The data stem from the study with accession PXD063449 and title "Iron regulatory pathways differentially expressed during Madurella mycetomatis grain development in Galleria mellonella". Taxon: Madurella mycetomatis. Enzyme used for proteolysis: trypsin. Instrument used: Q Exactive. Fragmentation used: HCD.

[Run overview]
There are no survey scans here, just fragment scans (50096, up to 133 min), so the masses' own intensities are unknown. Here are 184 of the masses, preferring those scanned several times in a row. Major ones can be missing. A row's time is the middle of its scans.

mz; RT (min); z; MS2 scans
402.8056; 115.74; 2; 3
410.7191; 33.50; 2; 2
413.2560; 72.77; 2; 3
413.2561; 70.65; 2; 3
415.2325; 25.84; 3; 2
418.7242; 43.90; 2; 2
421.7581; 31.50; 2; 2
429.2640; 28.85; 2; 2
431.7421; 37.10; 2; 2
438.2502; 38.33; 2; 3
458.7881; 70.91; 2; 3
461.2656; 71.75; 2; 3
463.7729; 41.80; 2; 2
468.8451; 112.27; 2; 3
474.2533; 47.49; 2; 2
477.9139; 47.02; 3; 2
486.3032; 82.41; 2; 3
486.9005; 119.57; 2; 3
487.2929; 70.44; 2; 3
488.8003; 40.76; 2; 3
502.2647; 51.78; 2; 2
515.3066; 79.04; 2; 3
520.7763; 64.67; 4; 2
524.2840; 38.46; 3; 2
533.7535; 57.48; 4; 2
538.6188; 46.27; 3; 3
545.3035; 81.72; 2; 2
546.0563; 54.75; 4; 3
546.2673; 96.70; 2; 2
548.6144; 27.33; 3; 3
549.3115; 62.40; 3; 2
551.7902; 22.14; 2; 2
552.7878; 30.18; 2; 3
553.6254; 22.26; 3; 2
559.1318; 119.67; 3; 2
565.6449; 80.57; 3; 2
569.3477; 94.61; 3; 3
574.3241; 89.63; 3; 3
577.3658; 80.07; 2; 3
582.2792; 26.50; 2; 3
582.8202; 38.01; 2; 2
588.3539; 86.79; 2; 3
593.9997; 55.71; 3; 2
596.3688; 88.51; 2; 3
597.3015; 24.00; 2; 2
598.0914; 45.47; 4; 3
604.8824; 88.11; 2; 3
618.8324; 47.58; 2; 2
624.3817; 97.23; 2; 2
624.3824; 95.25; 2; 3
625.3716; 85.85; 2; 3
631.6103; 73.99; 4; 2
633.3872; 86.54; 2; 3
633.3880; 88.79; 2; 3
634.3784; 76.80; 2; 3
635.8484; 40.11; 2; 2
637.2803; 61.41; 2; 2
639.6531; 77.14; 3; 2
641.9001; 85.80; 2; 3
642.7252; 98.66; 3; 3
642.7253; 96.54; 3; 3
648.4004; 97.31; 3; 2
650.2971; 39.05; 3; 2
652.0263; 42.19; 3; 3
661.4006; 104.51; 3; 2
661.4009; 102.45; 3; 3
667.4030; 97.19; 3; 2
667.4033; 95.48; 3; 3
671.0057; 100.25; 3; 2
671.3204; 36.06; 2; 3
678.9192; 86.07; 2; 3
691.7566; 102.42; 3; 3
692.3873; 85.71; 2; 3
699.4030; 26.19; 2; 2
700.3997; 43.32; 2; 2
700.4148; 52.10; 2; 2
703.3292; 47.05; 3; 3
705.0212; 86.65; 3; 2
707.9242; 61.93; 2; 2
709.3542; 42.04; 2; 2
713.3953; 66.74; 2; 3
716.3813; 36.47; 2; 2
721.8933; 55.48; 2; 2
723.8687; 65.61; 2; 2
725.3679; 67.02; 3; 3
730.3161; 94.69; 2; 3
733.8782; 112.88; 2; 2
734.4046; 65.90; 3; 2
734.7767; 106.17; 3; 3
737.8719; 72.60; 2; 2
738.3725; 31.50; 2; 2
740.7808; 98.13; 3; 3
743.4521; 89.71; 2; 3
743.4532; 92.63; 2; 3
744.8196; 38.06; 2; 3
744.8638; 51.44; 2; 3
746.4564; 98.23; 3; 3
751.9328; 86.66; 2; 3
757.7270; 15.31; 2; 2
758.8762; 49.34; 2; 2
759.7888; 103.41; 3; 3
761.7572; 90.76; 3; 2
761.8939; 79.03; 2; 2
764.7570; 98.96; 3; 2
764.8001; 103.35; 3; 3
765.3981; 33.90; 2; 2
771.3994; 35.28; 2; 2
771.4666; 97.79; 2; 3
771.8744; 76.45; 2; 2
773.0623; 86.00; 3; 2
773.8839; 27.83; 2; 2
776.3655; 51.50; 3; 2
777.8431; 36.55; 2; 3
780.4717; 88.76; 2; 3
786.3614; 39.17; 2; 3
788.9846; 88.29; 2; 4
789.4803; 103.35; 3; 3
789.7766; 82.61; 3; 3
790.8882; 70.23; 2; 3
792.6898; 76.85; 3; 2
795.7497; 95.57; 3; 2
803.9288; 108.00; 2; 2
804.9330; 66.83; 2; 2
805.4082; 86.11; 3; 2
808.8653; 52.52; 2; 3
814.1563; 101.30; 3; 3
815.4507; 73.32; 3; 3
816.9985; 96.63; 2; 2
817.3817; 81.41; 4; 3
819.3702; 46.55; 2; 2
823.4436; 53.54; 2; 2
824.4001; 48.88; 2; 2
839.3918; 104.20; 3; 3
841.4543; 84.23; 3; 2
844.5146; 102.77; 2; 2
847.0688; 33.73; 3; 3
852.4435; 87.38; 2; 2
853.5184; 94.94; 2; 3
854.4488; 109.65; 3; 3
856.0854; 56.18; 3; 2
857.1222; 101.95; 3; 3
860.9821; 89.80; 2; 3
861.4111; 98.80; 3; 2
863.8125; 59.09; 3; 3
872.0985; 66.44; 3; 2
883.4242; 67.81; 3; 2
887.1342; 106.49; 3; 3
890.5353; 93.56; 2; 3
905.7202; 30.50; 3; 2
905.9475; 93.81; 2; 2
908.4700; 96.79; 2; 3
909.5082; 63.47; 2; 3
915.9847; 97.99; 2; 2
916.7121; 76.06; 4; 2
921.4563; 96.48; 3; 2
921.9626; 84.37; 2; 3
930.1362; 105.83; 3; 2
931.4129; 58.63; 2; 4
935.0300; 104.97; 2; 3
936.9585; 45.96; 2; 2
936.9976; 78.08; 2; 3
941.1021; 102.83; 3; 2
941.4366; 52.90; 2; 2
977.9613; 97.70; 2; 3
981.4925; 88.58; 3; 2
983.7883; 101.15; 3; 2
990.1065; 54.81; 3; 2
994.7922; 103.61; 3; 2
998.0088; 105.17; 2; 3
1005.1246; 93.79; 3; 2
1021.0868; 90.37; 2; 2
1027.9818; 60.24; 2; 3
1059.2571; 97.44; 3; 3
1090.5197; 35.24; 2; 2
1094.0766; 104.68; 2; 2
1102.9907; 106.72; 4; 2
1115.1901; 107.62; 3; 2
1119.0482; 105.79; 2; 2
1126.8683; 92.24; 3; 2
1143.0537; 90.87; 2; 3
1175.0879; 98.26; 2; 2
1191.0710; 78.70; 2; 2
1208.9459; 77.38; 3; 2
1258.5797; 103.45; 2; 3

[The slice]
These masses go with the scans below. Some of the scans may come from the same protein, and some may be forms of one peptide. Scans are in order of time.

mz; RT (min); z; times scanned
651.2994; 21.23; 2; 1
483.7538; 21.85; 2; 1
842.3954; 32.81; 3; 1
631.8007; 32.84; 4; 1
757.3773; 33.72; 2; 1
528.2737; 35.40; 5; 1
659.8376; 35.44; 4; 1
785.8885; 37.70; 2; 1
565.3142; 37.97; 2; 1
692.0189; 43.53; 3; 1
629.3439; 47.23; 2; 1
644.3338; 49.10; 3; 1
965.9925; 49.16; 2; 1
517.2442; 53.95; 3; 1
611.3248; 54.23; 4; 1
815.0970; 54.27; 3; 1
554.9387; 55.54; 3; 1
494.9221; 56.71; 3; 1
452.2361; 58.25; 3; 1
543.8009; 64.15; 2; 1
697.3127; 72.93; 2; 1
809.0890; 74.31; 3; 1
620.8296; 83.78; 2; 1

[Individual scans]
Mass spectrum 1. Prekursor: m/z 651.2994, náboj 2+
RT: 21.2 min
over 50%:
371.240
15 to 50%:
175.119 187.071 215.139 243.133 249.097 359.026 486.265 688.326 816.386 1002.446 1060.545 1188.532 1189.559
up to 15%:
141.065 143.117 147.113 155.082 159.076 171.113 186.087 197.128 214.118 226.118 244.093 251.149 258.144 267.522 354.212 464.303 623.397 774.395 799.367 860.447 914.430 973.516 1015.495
Potential peptides:
- LGEGEQSDDPVR [0.99]
Source protein: 2,3-bisphosphoglycerate-independent phosphoglycerate mutase (MMYC01_206046, A0A175VZ47)
Identified fragments: a2 (143.12), internal GE-CO (159.08), b2 (171.11), y1 (175.12), internal GE (187.07), internal PV (197.13), internal GEG (244.09), y3-NH3 (354.21), y3 (371.24), y4 (486.27), y6 (688.33), y7-NH3 (799.37), y7 (816.39), y9 (1002.45)

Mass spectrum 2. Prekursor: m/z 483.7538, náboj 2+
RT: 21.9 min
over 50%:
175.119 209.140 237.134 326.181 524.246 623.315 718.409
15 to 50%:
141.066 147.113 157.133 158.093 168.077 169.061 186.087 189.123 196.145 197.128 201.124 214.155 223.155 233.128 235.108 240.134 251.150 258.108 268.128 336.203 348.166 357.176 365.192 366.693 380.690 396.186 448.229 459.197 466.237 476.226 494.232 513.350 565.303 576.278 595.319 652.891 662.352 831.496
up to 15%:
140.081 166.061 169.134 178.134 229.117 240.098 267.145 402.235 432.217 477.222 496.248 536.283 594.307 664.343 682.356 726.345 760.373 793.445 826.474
Potential peptides:
- QGVEQVHVA [0.98]
Source protein: 2,3-bisphosphoglycerate-independent phosphoglycerate mutase (MMYC01_206046, A0A175VZ47)
Identified fragments: a2 (158.09), b2-H2O (168.08), b2-NH3 (169.06), b2 (186.09), y2 (189.12), b3-H2O (267.15), b3-NH3 (268.13), y3 (326.18), internal VHV (336.20), internal VEQ (357.18), internal QVH (365.19), b7-H2O²⁺ (380.69), b4-H2O (396.19), internal EQVH (494.23), b5-H2O (524.25), y5-NH3 (536.28), b6-H2O (623.32), y6-H2O (664.34), y6 (682.36), b7-H2O (760.37)

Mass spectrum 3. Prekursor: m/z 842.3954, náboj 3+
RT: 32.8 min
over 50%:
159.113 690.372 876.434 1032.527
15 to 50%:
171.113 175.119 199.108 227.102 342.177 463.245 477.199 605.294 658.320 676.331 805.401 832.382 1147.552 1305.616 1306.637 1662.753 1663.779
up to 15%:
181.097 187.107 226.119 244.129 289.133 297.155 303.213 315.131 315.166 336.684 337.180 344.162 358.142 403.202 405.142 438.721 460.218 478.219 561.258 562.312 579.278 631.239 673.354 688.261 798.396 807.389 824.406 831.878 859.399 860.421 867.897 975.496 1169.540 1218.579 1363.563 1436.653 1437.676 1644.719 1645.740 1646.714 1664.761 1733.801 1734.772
Potential peptides:
- SVPTYDKAPEMSADGVADQVC[+57.0215]KR isolated at M+1 [0.99]
Source protein: 2,3-bisphosphoglycerate-independent phosphoglycerate mutase (MMYC01_206046, A0A175VZ47)
Identified fragments: a2 (159.11), internal VA (171.11), y1 (175.12), internal PT-H2O (181.10), b2 (187.11), internal PT (199.11), internal PE (227.10), internal DK (244.13), internal C[+57.0215]K (289.13), y2 (303.21), internal ADQ (315.13), internal DKA (315.17), y5-NH3²⁺ (337.18), internal PEM (358.14), y6²⁺ (403.20), internal MSAD (405.14), y7²⁺ (438.72), y3 (463.25), internal PTYD (477.20), y4 (562.31), internal PTYDK (605.29), internal PEMSAD (631.24), internal PTYDKA (676.33), y5 (690.37), y6 (805.40), y15²⁺ (831.88), y15²⁺ iso1 (832.38), y7-NH3 (859.40), y7 (876.43), y8 (975.50), y9 (1032.53), y10 (1147.55), y21²⁺ (1169.54), y11 (1218.58), y12 (1305.62), y13 (1436.65), y15-NH3 (1645.74), y15 (1662.75), y16 (1733.80)

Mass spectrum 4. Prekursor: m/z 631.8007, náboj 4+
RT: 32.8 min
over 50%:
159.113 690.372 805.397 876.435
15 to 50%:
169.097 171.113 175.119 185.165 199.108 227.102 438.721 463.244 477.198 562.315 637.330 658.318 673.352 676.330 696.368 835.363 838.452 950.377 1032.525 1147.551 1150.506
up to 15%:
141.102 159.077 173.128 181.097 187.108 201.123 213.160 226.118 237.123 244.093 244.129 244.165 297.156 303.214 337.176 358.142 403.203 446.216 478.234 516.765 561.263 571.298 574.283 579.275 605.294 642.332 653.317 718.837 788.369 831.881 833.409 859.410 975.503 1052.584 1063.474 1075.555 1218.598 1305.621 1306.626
Potential peptides:
- SVPTYDKAPEMSADGVADQVC[+57.0215]KR [0.99]
Source protein: 2,3-bisphosphoglycerate-independent phosphoglycerate mutase (MMYC01_206046, A0A175VZ47)
Identified fragments: internal SA (159.08), a2 (159.11), b2-H2O (169.10), internal VA (171.11), y1 (175.12), internal PT-H2O (181.10), b2 (187.11), internal PT (199.11), internal PE (227.10), internal DQ (244.09), internal DK (244.13), y2 (303.21), y5-NH3²⁺ (337.18), internal PEM (358.14), y6²⁺ (403.20), y7²⁺ (438.72), y3-NH3 (446.22), y3 (463.24), internal PTYD (477.20), y9²⁺ (516.77), y4 (562.32), y10²⁺ (574.28), internal PTYDK (605.29), y12²⁺ (653.32), internal PTYDKA (676.33), y5 (690.37), y13²⁺ (718.84), y6-NH3 (788.37), y6 (805.40), y15²⁺ (831.88), y7-NH3 (859.41), y7 (876.44), y8 (975.50), y9 (1032.53), y10 (1147.55), y11 (1218.60), y12 (1305.62), y12 iso1 (1306.63)

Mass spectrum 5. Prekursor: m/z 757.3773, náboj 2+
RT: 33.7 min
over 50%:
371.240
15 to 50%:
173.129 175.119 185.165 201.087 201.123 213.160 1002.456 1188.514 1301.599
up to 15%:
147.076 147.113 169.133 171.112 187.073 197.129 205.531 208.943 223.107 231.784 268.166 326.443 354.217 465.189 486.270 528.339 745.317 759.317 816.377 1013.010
Compared with scan 1, the neutral mass is about 212.16 Da heavier. Shared peaks include scan 1's y1, y3, y4, y7 and y9.
Potential peptides:
- LVLGEGEQSDDPVR [0.99]
Source protein: 2,3-bisphosphoglycerate-independent phosphoglycerate mutase (MMYC01_206046, A0A175VZ47)
Identified fragments: internal PV-CO (169.13), internal LG (171.11), y1 (175.12), a2 (185.17), internal GE (187.07), internal PV (197.13), b2 (213.16), y3-NH3 (354.22), y3 (371.24), y4 (486.27), y7 (816.38), y9 (1002.46), y11 (1188.51), y12 (1301.60)

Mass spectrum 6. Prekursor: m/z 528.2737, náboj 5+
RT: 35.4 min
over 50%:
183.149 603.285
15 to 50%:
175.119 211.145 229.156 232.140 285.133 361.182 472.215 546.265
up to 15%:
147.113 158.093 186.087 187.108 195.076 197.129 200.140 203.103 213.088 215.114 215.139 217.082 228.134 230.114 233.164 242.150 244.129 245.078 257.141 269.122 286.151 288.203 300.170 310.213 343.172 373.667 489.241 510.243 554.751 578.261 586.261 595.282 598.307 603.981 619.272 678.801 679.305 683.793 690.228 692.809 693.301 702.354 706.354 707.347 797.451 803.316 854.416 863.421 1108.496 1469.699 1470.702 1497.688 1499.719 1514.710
Potential peptides:
- ERYEKGETDEFLKPIVVGGQEGR isolated at M+1 [0.99]
Source protein: 2,3-bisphosphoglycerate-independent phosphoglycerate mutase (MMYC01_206046, A0A175VZ47)
Identified fragments: y1-NH3 (158.09), y1 (175.12), internal PI-CO (183.15), internal GQ (186.09), internal PI (211.15), y2-NH3 (215.11), internal TD (217.08), y2 (232.14), internal DE (245.08), b2-NH3 (269.12), b2 (286.15), internal PIV (310.21), y3-H2O (343.17), y3 (361.18), y4-NH3 (472.22), y4 (489.24), y5 (546.27), b9²⁺ (554.75), b4 (578.26), y6-NH3 (586.26), y6 (603.29), b10²⁺ (619.27), b11-H2O²⁺ (683.79), b11²⁺ (692.81), y7 (702.35), b5 (706.35), b9 (1108.50), a12 (1469.70), a12 iso1 (1470.70), b12 (1497.69)

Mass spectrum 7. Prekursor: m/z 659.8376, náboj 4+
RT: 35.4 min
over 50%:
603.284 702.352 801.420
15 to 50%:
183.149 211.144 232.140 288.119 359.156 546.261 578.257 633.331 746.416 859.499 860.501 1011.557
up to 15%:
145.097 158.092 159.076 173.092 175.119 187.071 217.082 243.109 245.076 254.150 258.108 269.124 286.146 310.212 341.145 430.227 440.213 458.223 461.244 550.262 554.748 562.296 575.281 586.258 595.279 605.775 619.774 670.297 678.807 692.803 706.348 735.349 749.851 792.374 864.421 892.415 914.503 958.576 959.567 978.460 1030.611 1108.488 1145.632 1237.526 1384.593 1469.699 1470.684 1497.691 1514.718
Potential peptides:
- ERYEKGETDEFLKPIVVGGQEGR [0.99]
Source protein: 2,3-bisphosphoglycerate-independent phosphoglycerate mutase (MMYC01_206046, A0A175VZ47)
Identified fragments: y1-NH3 (158.09), internal GE-CO (159.08), y1 (175.12), internal PI-CO (183.15), internal GE (187.07), internal PI (211.14), internal TD (217.08), y2 (232.14), internal GGQ (243.11), internal DE (245.08), internal QE (258.11), b2-NH3 (269.12), internal PIV (310.21), y5 (546.26), a4 (550.26), b9²⁺ (554.75), b4 (578.26), y6-NH3 (586.26), y6 (603.28), b11²⁺ (692.80), y7 (702.35), b5 (706.35), y8 (801.42), a7 (864.42), b7 (892.42), y9 (914.50), y10 (1011.56), b9 (1108.49), b10 (1237.53), b11 (1384.59), b12 (1497.69)
Probably co-isolated: TADAVILATGASAR [z=2] - b2 (173.09), b3 (288.12), b4 (359.16), b5 (458.22), y5 (461.24), y6 (562.30), y7 (633.33), y8 (746.42), y9 (859.50)

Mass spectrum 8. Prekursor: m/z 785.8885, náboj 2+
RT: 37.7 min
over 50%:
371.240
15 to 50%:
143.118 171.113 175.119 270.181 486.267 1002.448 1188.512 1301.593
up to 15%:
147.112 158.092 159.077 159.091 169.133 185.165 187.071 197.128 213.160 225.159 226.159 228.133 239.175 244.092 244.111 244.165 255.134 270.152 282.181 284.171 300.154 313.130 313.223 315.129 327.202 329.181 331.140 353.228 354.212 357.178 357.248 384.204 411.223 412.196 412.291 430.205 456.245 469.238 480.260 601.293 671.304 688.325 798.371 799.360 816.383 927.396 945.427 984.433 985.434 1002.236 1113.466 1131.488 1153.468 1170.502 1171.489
Against scan 5, this peptide measures about 57.02 Da heavier. Shared peaks include scan 5's y1, y3, y4, y7, y9, y11 and y12. Moved by the same mass: that scan's b2 to 270.18 (b3 here).
Potential peptides:
- GLVLGEGEQSDDPVR [0.99]
Source protein: 2,3-bisphosphoglycerate-independent phosphoglycerate mutase (MMYC01_206046, A0A175VZ47)
Identified fragments: a2 (143.12), y1-NH3 (158.09), internal GE-CO (159.08), internal PV-CO (169.13), b2 (171.11), y1 (175.12), internal LV-CO (185.17), internal GE (187.07), internal PV (197.13), internal LV (213.16), internal GEG (244.09), b3 (270.18), internal LGE (300.15), internal GEQ (315.13), y3-H2O (353.23), y3-NH3 (354.21), internal LGEG (357.18), y3 (371.24), y4-NH3 (469.24), y4 (486.27), y5 (601.29), y6-NH3 (671.30), y6 (688.33), y7-H2O (798.37), y7-NH3 (799.36), y7 (816.38), y8 (945.43), y9-H2O (984.43), y9 (1002.45), y10 (1131.49), y11-H2O (1170.50), y11-NH3 (1171.49), y11 (1188.51), y12 (1301.59)

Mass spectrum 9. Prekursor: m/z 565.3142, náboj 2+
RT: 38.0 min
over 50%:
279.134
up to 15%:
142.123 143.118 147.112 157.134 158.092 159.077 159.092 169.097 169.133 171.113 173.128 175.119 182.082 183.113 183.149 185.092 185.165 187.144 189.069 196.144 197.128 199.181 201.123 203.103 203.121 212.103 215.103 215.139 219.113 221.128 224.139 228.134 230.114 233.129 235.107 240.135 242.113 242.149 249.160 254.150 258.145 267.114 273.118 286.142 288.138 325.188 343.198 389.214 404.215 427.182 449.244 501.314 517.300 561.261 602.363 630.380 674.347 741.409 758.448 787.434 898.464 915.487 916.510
Potential peptides:
- ITQLLGDVDR [0.99]
Source protein: 2,3-bisphosphoglycerate-independent phosphoglycerate mutase (MMYC01_206046, A0A175VZ47)
Identified fragments: y1-NH3 (158.09), y1 (175.12), a2 (187.14), b2-H2O (197.13), b2 (215.14), y2-NH3 (273.12), internal LGD (286.14), b3-H2O (325.19), b3 (343.20), y3 (389.21), y8-H2O²⁺ (449.24), y5 (561.26), y6 (674.35), b7 (741.41), y7 (787.43), y8-NH3 (898.46), y8 (915.49)

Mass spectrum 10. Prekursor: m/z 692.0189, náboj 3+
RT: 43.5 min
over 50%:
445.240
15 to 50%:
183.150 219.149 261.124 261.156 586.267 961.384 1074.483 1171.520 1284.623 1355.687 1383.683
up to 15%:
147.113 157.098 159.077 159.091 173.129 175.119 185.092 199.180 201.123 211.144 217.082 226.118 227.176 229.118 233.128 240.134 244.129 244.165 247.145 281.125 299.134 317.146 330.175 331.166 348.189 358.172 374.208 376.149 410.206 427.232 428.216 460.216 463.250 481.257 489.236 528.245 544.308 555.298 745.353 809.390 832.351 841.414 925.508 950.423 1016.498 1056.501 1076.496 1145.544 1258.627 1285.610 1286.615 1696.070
Potential peptides:
- VFPLETRDESQDLVPSNK [0.90]
Source protein: 2,3-bisphosphoglycerate-independent phosphoglycerate mutase (MMYC01_206046, A0A175VZ47)
Identified fragments: y1 (147.11), a2 (219.15), y2-NH3 (244.13), b2 (247.15), y2 (261.16), internal PSN-H2O (281.13), internal PSN (299.13), y3-H2O (330.18), y3 (348.19), y4-H2O (427.23), y4-NH3 (428.22), y4 (445.24), y5 (544.31), y14²⁺ (809.39), b11-H2O (1284.62), b11-NH3 (1285.61), b11-NH3 iso1 (1286.62)

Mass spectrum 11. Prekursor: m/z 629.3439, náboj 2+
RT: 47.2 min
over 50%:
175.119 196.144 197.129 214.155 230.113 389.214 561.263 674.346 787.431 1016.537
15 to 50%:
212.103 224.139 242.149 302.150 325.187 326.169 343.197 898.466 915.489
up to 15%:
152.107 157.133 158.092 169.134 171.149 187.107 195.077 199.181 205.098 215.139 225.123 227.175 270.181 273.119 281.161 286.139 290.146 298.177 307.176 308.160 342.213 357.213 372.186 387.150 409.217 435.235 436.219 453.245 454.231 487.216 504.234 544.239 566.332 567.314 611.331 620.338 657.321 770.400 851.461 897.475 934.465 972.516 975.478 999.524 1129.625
Compared with scan 9, the neutral mass is about 128.06 Da heavier. Recurring here: scan 9's y1, y3, y5, y6, y7 and y8. Moved by the same mass: that scan's b2 to 343.20 (b3 here).
Potential peptides:
- QITQLLGDVDR [0.99]
Source protein: 2,3-bisphosphoglycerate-independent phosphoglycerate mutase (MMYC01_206046, A0A175VZ47)
Identified fragments: y1-NH3 (158.09), y1 (175.12), internal IT-H2O (197.13), internal LL-CO (199.18), internal TQ-H2O (212.10), a2 (214.16), internal IT (215.14), b2-H2O (224.14), b2-NH3 (225.12), internal LL (227.18), internal TQ (230.11), b2 (242.15), y2-NH3 (273.12), internal LGD (286.14), y2 (290.15), b3-H2O (325.19), b3-NH3 (326.17), b3 (343.20), y3-NH3 (372.19), internal GDVD (387.15), y3 (389.21), b4-H2O (453.25), b4-NH3 (454.23), y4-NH3 (487.22), y5-NH3 (544.24), y5 (561.26), b5-H2O (566.33), b5-NH3 (567.31), precursor-H2O²⁺ (620.34), y6-NH3 (657.32), y6 (674.35), y7-NH3 (770.40), y7 (787.43), b8-H2O (851.46), y8-H2O (897.48), y8-NH3 (898.47), y8 (915.49), y9 (1016.54), y10 (1129.63)

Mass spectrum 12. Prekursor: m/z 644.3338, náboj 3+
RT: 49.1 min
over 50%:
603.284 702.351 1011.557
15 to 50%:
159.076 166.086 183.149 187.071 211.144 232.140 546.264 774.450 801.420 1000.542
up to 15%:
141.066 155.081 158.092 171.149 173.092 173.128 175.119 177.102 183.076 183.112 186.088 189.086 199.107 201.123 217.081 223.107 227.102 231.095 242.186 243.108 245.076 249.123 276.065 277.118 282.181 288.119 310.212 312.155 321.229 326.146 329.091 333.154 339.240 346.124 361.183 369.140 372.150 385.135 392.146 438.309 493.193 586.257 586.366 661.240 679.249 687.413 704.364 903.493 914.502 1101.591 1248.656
Compared with scan 7, this peptide measures about 705.34 Da lighter. Shared peaks include scan 7's y1, y2, y5, y6, y7, y8, y9 and y10. Shifted by that mass: scan 7's b7 to 187.07 (b2 here), b11 to 679.25 (b6 here).
Potential peptides:
- GETDEFLKPIVVGGQEGR [0.99]
Source protein: 2,3-bisphosphoglycerate-independent phosphoglycerate mutase (MMYC01_206046, A0A175VZ47)
Identified fragments: y1-NH3 (158.09), a2 (159.08), y1 (175.12), internal PI-CO (183.15), internal GQ (186.09), b2 (187.07), internal TD-CO (189.09), internal PI (211.14), internal TD (217.08), internal ET (231.10), y2 (232.14), internal LK (242.19), internal GGQ (243.11), internal DE (245.08), internal EF-CO (249.12), internal EF (277.12), b3 (288.12), internal PIV (310.21), internal LKP (339.24), internal ETD (346.12), y3 (361.18), internal GGQE (372.15), b4-H2O (385.14), internal DEF (392.15), internal KPIV (438.31), internal TDEF (493.19), y5 (546.26), y6-NH3 (586.26), y6 (603.28), b6-H2O (661.24), b6 (679.25), y7 (702.35), y8 (801.42), y9 (914.50), y10 (1011.56)

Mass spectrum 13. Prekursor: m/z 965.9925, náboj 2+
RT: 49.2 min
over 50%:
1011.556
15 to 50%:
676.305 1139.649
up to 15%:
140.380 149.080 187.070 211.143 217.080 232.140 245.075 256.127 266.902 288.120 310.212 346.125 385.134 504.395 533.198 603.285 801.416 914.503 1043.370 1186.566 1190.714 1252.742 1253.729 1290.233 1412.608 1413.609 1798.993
The same neutral mass as scan 12, in a different charge state and at about the same time. The peaks in common include scan 12's b2, b3, y2, y6, y8, y9 and y10.
Potential peptides:
- GETDEFLKPIVVGGQEGR [0.99]
Source protein: 2,3-bisphosphoglycerate-independent phosphoglycerate mutase (MMYC01_206046, A0A175VZ47)
Identified fragments: b2 (187.07), internal PI (211.14), internal TD (217.08), y2 (232.14), internal DE (245.08), b3 (288.12), internal PIV (310.21), internal ETD (346.13), b4-H2O (385.13), y6 (603.29), y8 (801.42), y9 (914.50), y10 (1011.56), y11 (1139.65), y12 (1252.74)

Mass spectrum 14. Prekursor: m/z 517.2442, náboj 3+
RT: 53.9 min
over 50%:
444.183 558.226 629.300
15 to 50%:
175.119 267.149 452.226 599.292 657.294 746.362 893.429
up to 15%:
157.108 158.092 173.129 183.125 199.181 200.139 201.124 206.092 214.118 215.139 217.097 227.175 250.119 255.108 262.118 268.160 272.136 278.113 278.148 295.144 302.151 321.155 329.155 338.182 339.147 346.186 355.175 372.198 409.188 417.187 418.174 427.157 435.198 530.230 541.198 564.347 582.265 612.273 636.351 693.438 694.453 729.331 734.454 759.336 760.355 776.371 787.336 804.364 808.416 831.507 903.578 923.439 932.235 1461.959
Potential peptides:
- RDGDNVFFFNYR [0.99]
Source protein: 2,3-bisphosphoglycerate-independent phosphoglycerate mutase (MMYC01_206046, A0A175VZ47)
Identified fragments: y1-H2O (157.11), y1-NH3 (158.09), y1 (175.12), internal NV (214.12), internal NY-CO (250.12), b2-NH3 (255.11), internal FN (262.12), internal FF-CO (267.15), b2 (272.14), internal NY (278.11), internal FF (295.14), y2-NH3 (321.16), b3 (329.16), y2 (338.18), internal FFN (409.19), b4-NH3 (427.16), y3-NH3 (435.20), b4 (444.18), y3 (452.23), a5 (530.23), b5-NH3 (541.20), b5 (558.23), y4-NH3 (582.27), y4 (599.29), a6 (629.30), b6 (657.29), y5-NH3 (729.33), y5 (746.36), a7 (776.37), b7-NH3 (787.34), b7 (804.36), y6 (893.43)

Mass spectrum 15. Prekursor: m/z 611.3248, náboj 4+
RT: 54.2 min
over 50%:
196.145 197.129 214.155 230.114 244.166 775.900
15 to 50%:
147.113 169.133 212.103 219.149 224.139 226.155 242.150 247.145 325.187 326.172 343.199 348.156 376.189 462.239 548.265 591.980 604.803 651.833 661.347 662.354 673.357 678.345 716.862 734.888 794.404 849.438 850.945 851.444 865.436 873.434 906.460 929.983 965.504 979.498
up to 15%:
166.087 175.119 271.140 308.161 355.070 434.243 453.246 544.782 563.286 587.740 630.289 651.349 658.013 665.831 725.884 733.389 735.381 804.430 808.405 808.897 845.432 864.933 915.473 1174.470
Potential peptides:
- QITQLLGDVDRSPRPDFPYPK [0.90]
Source protein: 2,3-bisphosphoglycerate-independent phosphoglycerate mutase (MMYC01_206046, A0A175VZ47)
Identified fragments: y1 (147.11), a2 (214.16), b2-H2O (224.14), y2-H2O (226.16), b2 (242.15), y2 (244.17), b3-H2O (325.19), b3 (343.20), b4-H2O (453.25), y5 (651.35), y17³⁺ (658.01), y15²⁺ (873.43), y16²⁺ (929.98)

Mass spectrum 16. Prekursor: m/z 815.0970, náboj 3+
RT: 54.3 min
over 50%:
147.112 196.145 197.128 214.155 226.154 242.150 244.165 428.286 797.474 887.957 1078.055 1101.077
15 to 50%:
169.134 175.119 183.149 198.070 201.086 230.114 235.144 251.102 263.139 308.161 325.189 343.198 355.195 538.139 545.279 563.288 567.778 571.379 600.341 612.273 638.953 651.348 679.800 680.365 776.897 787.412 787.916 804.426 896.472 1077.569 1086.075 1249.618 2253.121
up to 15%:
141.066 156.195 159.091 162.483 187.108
Potential peptides:
- QITQLLGDVDRSPRPDFPYPK isolated at M+1 [0.90]
Source protein: 2,3-bisphosphoglycerate-independent phosphoglycerate mutase (MMYC01_206046, A0A175VZ47)
Identified fragments: y1 (147.11), a2 (214.16), y2-H2O (226.15), b2 (242.15), y2 (244.17), b3-H2O (325.19), b3 (343.20), y5 (651.35), y11²⁺ (680.37), y13²⁺ (787.41), y13²⁺ iso1 (787.92), b16-NH3²⁺ (887.96), b16²⁺ (896.47), y19²⁺ (1101.08)

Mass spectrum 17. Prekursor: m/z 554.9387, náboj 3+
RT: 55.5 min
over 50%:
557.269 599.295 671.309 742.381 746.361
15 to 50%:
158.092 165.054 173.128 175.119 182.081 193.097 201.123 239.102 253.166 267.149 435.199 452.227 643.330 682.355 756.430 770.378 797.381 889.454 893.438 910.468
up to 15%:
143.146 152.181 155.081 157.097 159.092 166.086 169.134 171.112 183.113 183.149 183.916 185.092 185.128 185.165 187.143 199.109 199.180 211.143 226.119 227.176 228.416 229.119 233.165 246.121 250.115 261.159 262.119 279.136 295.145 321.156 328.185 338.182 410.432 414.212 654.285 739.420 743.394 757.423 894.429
Relative to scan 14, the neutral mass is about 113.08 Da heavier. Shared peaks include that scan's y1, y2, y3, y4, y5 and y6. Moved by the same mass: scan 14's b4 to 557.27 (b5 here), b5 to 671.31 (b6 here), b6 to 770.38 (b7 here).
Potential peptides:
- LRDGDNVFFFNYR [0.99]
Source protein: 2,3-bisphosphoglycerate-independent phosphoglycerate mutase (MMYC01_206046, A0A175VZ47)
Identified fragments: y1-NH3 (158.09), y1 (175.12), b2-NH3 (253.17), internal FN (262.12), internal FF-CO (267.15), b5²⁺ (279.14), internal FF (295.15), y2-NH3 (321.16), y2 (338.18), y3-NH3 (435.20), y3 (452.23), b5 (557.27), y4 (599.30), b6-NH3 (654.29), b6 (671.31), a7 (742.38), y5 (746.36), b7 (770.38), y6 (893.44)

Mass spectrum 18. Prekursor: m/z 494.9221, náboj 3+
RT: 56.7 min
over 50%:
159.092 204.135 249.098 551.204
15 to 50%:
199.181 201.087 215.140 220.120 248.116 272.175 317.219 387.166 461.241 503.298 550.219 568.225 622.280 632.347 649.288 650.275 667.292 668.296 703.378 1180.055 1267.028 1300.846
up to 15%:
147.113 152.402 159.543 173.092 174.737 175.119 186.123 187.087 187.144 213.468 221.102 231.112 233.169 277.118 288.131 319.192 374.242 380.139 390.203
Potential peptides:
- QHMGNVLAEWLGK [0.99]
Source protein: 2,3-bisphosphoglycerate-independent phosphoglycerate mutase (MMYC01_206046, A0A175VZ47)
Identified fragments: y1 (147.11), immonium W (159.09), internal AE-CO (173.09), y2-H2O (186.12), internal AE (201.09), y2 (204.14), b2-H2O (248.12), b2-NH3 (249.10), y3 (317.22), b3-NH3 (380.14), internal AEW (387.17), y4 (503.30), b5-H2O (550.22), b5-NH3 (551.20), b5 (568.23), y5 (632.35), b6-H2O (649.29), b6-NH3 (650.28), b6 (667.29), y6 (703.38)

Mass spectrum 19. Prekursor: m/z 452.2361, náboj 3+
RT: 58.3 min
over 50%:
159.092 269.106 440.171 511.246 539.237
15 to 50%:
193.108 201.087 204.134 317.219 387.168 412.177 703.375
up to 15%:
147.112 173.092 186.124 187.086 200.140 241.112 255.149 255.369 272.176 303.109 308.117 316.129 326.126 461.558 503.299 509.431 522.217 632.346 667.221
Compared with scan 18, the neutral mass is about 128.06 Da lighter. Shared peaks include scan 18's y1, y2, y3, y4, y5 and y6. Shifted by that mass: that scan's b5 to 440.17 (b4 here), b6 to 539.24 (b5 here).
Potential peptides:
- HMGNVLAEWLGK [0.99]
Source protein: 2,3-bisphosphoglycerate-independent phosphoglycerate mutase (MMYC01_206046, A0A175VZ47)
Identified fragments: y1 (147.11), immonium W (159.09), internal AE-CO (173.09), y2-H2O (186.12), internal AE (201.09), y2 (204.13), a2 (241.11), b2 (269.11), internal MGN (303.11), b3-H2O (308.12), internal EW (316.13), y3 (317.22), b3 (326.13), internal AEW (387.17), a4 (412.18), b4 (440.17), y4 (503.30), a5 (511.25), b5-NH3 (522.22), b5 (539.24), y5 (632.35), y6 (703.38)

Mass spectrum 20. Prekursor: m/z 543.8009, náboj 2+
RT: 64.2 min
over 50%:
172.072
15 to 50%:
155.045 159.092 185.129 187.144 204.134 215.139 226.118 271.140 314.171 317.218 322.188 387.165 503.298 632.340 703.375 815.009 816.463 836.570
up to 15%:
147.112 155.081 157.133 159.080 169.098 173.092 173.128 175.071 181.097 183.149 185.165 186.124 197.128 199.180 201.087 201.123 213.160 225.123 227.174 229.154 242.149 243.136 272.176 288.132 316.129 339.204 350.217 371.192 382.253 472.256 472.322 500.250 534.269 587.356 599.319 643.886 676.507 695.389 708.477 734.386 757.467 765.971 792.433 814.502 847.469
Compared with scan 19, the neutral mass is about 268.10 Da lighter. The peaks in common include scan 19's y1, y2, y3, y4, y5 and y6. Moved by the same mass: that scan's b4 to 172.07 (b2 here), b5 to 271.14 (b3 here).
Potential peptides:
- GNVLAEWLGK [0.99]
Source protein: 2,3-bisphosphoglycerate-independent phosphoglycerate mutase (MMYC01_206046, A0A175VZ47)
Identified fragments: y1 (147.11), b2-NH3 (155.05), internal LA-CO (157.13), immonium W (159.09), b2 (172.07), internal AE-CO (173.09), internal LA (185.13), internal VL-CO (185.17), y2-H2O (186.12), internal AE (201.09), y2 (204.13), internal VL (213.16), b3 (271.14), internal EW-CO (288.13), internal LAE (314.17), internal EW (316.13), y3 (317.22), internal AEW (387.17), internal LAEW (500.25), y4 (503.30), y5 (632.34), y6 (703.38), y7 (816.46)

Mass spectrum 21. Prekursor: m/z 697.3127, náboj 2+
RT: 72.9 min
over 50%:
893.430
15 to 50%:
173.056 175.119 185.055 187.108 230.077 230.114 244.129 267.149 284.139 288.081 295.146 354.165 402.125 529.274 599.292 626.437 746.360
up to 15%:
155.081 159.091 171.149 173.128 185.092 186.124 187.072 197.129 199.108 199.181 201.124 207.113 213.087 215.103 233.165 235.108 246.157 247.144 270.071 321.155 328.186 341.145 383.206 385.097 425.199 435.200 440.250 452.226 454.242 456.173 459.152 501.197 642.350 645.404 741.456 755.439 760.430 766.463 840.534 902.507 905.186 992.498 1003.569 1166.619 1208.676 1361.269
Relative to scan 14, this peptide measures about 156.10 Da lighter. The peaks in common include scan 14's y1, y3, y4, y5 and y6. Moved by the same mass: that scan's b3 to 173.06 (b2 here), b4 to 288.08 (b3 here), b5 to 402.13 (b4 here), b6 to 501.20 (b5 here).
Potential peptides:
- DGDNVFFFNYR [0.99]
Source protein: 2,3-bisphosphoglycerate-independent phosphoglycerate mutase (MMYC01_206046, A0A175VZ47)
Identified fragments: b2 (173.06), y1 (175.12), b3-H2O (270.07), b3 (288.08), y2-NH3 (321.16), b4-NH3 (385.10), b4 (402.13), y3-NH3 (435.20), y3 (452.23), b5 (501.20), y4 (599.29), y5 (746.36), y6 (893.43), y7 (992.50)

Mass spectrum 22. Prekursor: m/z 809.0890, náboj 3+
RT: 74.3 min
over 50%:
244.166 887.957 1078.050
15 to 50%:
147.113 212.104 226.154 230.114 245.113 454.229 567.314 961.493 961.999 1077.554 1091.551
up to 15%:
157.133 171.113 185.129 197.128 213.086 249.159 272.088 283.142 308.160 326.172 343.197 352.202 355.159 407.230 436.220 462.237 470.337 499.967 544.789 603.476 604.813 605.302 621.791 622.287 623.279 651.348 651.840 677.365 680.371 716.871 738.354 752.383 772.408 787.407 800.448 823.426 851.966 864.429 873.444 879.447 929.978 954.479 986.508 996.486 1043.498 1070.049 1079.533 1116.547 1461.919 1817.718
Relative to scan 15, the neutral mass is about 17.02 Da lighter. Shared peaks include scan 15's y1, y2, y5, y15²⁺ and y16²⁺. Shifted by that mass: scan 15's b3 to 326.17.
Potential peptides:
- [-17.0265]-QITQLLGDVDRSPRPDFPYPK [0.99]
Source protein: 2,3-bisphosphoglycerate-independent phosphoglycerate mutase (MMYC01_206046, A0A175VZ47)
Identified fragments: y1 (147.11), internal LG (171.11), a2 (197.13), internal TQ-H2O (212.10), internal PD (213.09), y2-H2O (226.15), internal TQ (230.11), y2 (244.17), b3-H2O (308.16), b3 (326.17), internal ITQ (343.20), y3 (407.23), b4-H2O (436.22), b4 (454.23), b5 (567.31), y5 (651.35), y13²⁺ (787.41), y15-H2O²⁺ (864.43), y15²⁺ (873.44), b16-NH3²⁺ (879.45), b16²⁺ (887.96), y16²⁺ (929.98), b17²⁺ (961.49), b17²⁺ iso1 (962.00), y17²⁺ (986.51), b19²⁺ (1091.55)

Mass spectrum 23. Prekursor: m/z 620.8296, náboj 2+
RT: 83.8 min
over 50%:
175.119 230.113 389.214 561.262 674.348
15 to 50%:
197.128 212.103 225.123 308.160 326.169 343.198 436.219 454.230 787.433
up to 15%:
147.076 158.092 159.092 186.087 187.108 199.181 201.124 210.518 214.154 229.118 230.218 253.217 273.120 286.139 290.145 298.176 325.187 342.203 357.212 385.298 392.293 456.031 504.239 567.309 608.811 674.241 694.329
Compared with scan 11, this peptide measures about 17.03 Da lighter. Shared peaks include that scan's y1, y2, y3, y5, y6 and y7. Shifted by that mass: that scan's b2 to 225.12, b3 to 326.17.
Potential peptides:
- [-17.0265]-QITQLLGDVDR [0.99]
Source protein: 2,3-bisphosphoglycerate-independent phosphoglycerate mutase (MMYC01_206046, A0A175VZ47)
Identified fragments: y1-NH3 (158.09), y1 (175.12), a2 (197.13), internal TQ-H2O (212.10), b2 (225.12), internal TQ (230.11), y2-NH3 (273.12), internal LGD (286.14), y2 (290.15), a3 (298.18), b3-H2O (308.16), internal ITQ-H2O (325.19), b3 (326.17), internal ITQ (343.20), y3 (389.21), b4-H2O (436.22), b4 (454.23), y4 (504.24), y5 (561.26), b5 (567.31), y6 (674.35), y7 (787.43)

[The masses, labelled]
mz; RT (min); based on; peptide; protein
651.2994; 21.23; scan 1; LGEGEQSDDPVR; 2,3-bisphosphoglycerate-independent phosphoglycerate mutase (A0A175VZ47)
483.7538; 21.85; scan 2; QGVEQVHVA; 2,3-bisphosphoglycerate-independent phosphoglycerate mutase (A0A175VZ47)
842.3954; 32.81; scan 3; SVPTYDKAPEMSADGVADQVC[+57.0215]KR isolated at M+1; 2,3-bisphosphoglycerate-independent phosphoglycerate mutase (A0A175VZ47)
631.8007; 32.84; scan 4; SVPTYDKAPEMSADGVADQVC[+57.0215]KR; 2,3-bisphosphoglycerate-independent phosphoglycerate mutase (A0A175VZ47)
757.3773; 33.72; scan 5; LVLGEGEQSDDPVR; 2,3-bisphosphoglycerate-independent phosphoglycerate mutase (A0A175VZ47)
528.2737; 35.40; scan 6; ERYEKGETDEFLKPIVVGGQEGR isolated at M+1; 2,3-bisphosphoglycerate-independent phosphoglycerate mutase (A0A175VZ47)
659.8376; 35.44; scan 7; ERYEKGETDEFLKPIVVGGQEGR; 2,3-bisphosphoglycerate-independent phosphoglycerate mutase (A0A175VZ47)
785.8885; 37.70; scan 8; GLVLGEGEQSDDPVR; 2,3-bisphosphoglycerate-independent phosphoglycerate mutase (A0A175VZ47)
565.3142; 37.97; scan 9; ITQLLGDVDR; 2,3-bisphosphoglycerate-independent phosphoglycerate mutase (A0A175VZ47)
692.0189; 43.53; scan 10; VFPLETRDESQDLVPSNK; 2,3-bisphosphoglycerate-independent phosphoglycerate mutase (A0A175VZ47)
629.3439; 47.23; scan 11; QITQLLGDVDR; 2,3-bisphosphoglycerate-independent phosphoglycerate mutase (A0A175VZ47)
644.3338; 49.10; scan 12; GETDEFLKPIVVGGQEGR; 2,3-bisphosphoglycerate-independent phosphoglycerate mutase (A0A175VZ47)
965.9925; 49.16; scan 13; GETDEFLKPIVVGGQEGR; 2,3-bisphosphoglycerate-independent phosphoglycerate mutase (A0A175VZ47)
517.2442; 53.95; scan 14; RDGDNVFFFNYR; 2,3-bisphosphoglycerate-independent phosphoglycerate mutase (A0A175VZ47)
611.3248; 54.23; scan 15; QITQLLGDVDRSPRPDFPYPK; 2,3-bisphosphoglycerate-independent phosphoglycerate mutase (A0A175VZ47)
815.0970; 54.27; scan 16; QITQLLGDVDRSPRPDFPYPK isolated at M+1; 2,3-bisphosphoglycerate-independent phosphoglycerate mutase (A0A175VZ47)
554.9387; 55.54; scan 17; LRDGDNVFFFNYR; 2,3-bisphosphoglycerate-independent phosphoglycerate mutase (A0A175VZ47)
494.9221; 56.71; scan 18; QHMGNVLAEWLGK; 2,3-bisphosphoglycerate-independent phosphoglycerate mutase (A0A175VZ47)
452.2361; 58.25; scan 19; HMGNVLAEWLGK; 2,3-bisphosphoglycerate-independent phosphoglycerate mutase (A0A175VZ47)
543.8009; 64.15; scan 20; GNVLAEWLGK; 2,3-bisphosphoglycerate-independent phosphoglycerate mutase (A0A175VZ47)
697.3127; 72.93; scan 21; DGDNVFFFNYR; 2,3-bisphosphoglycerate-independent phosphoglycerate mutase (A0A175VZ47)
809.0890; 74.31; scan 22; [-17.0265]-QITQLLGDVDRSPRPDFPYPK; 2,3-bisphosphoglycerate-independent phosphoglycerate mutase (A0A175VZ47)
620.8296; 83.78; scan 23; [-17.0265]-QITQLLGDVDR; 2,3-bisphosphoglycerate-independent phosphoglycerate mutase (A0A175VZ47)

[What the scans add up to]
- Scans 1, 2, 3, 4, 5, 6, 7, 8, 9, 10, 11, 12, 13, 14, 15, 16, 17, 18, 19, 20, 21, 22 and 23: 17 peptides of 2,3-bisphosphoglycerate-independent phosphoglycerate mutase (MMYC01_206046, A0A175VZ47). These scans cover residues 209-223, 227-262, 268-288, 310-331 and 350-390 of its 519 residues.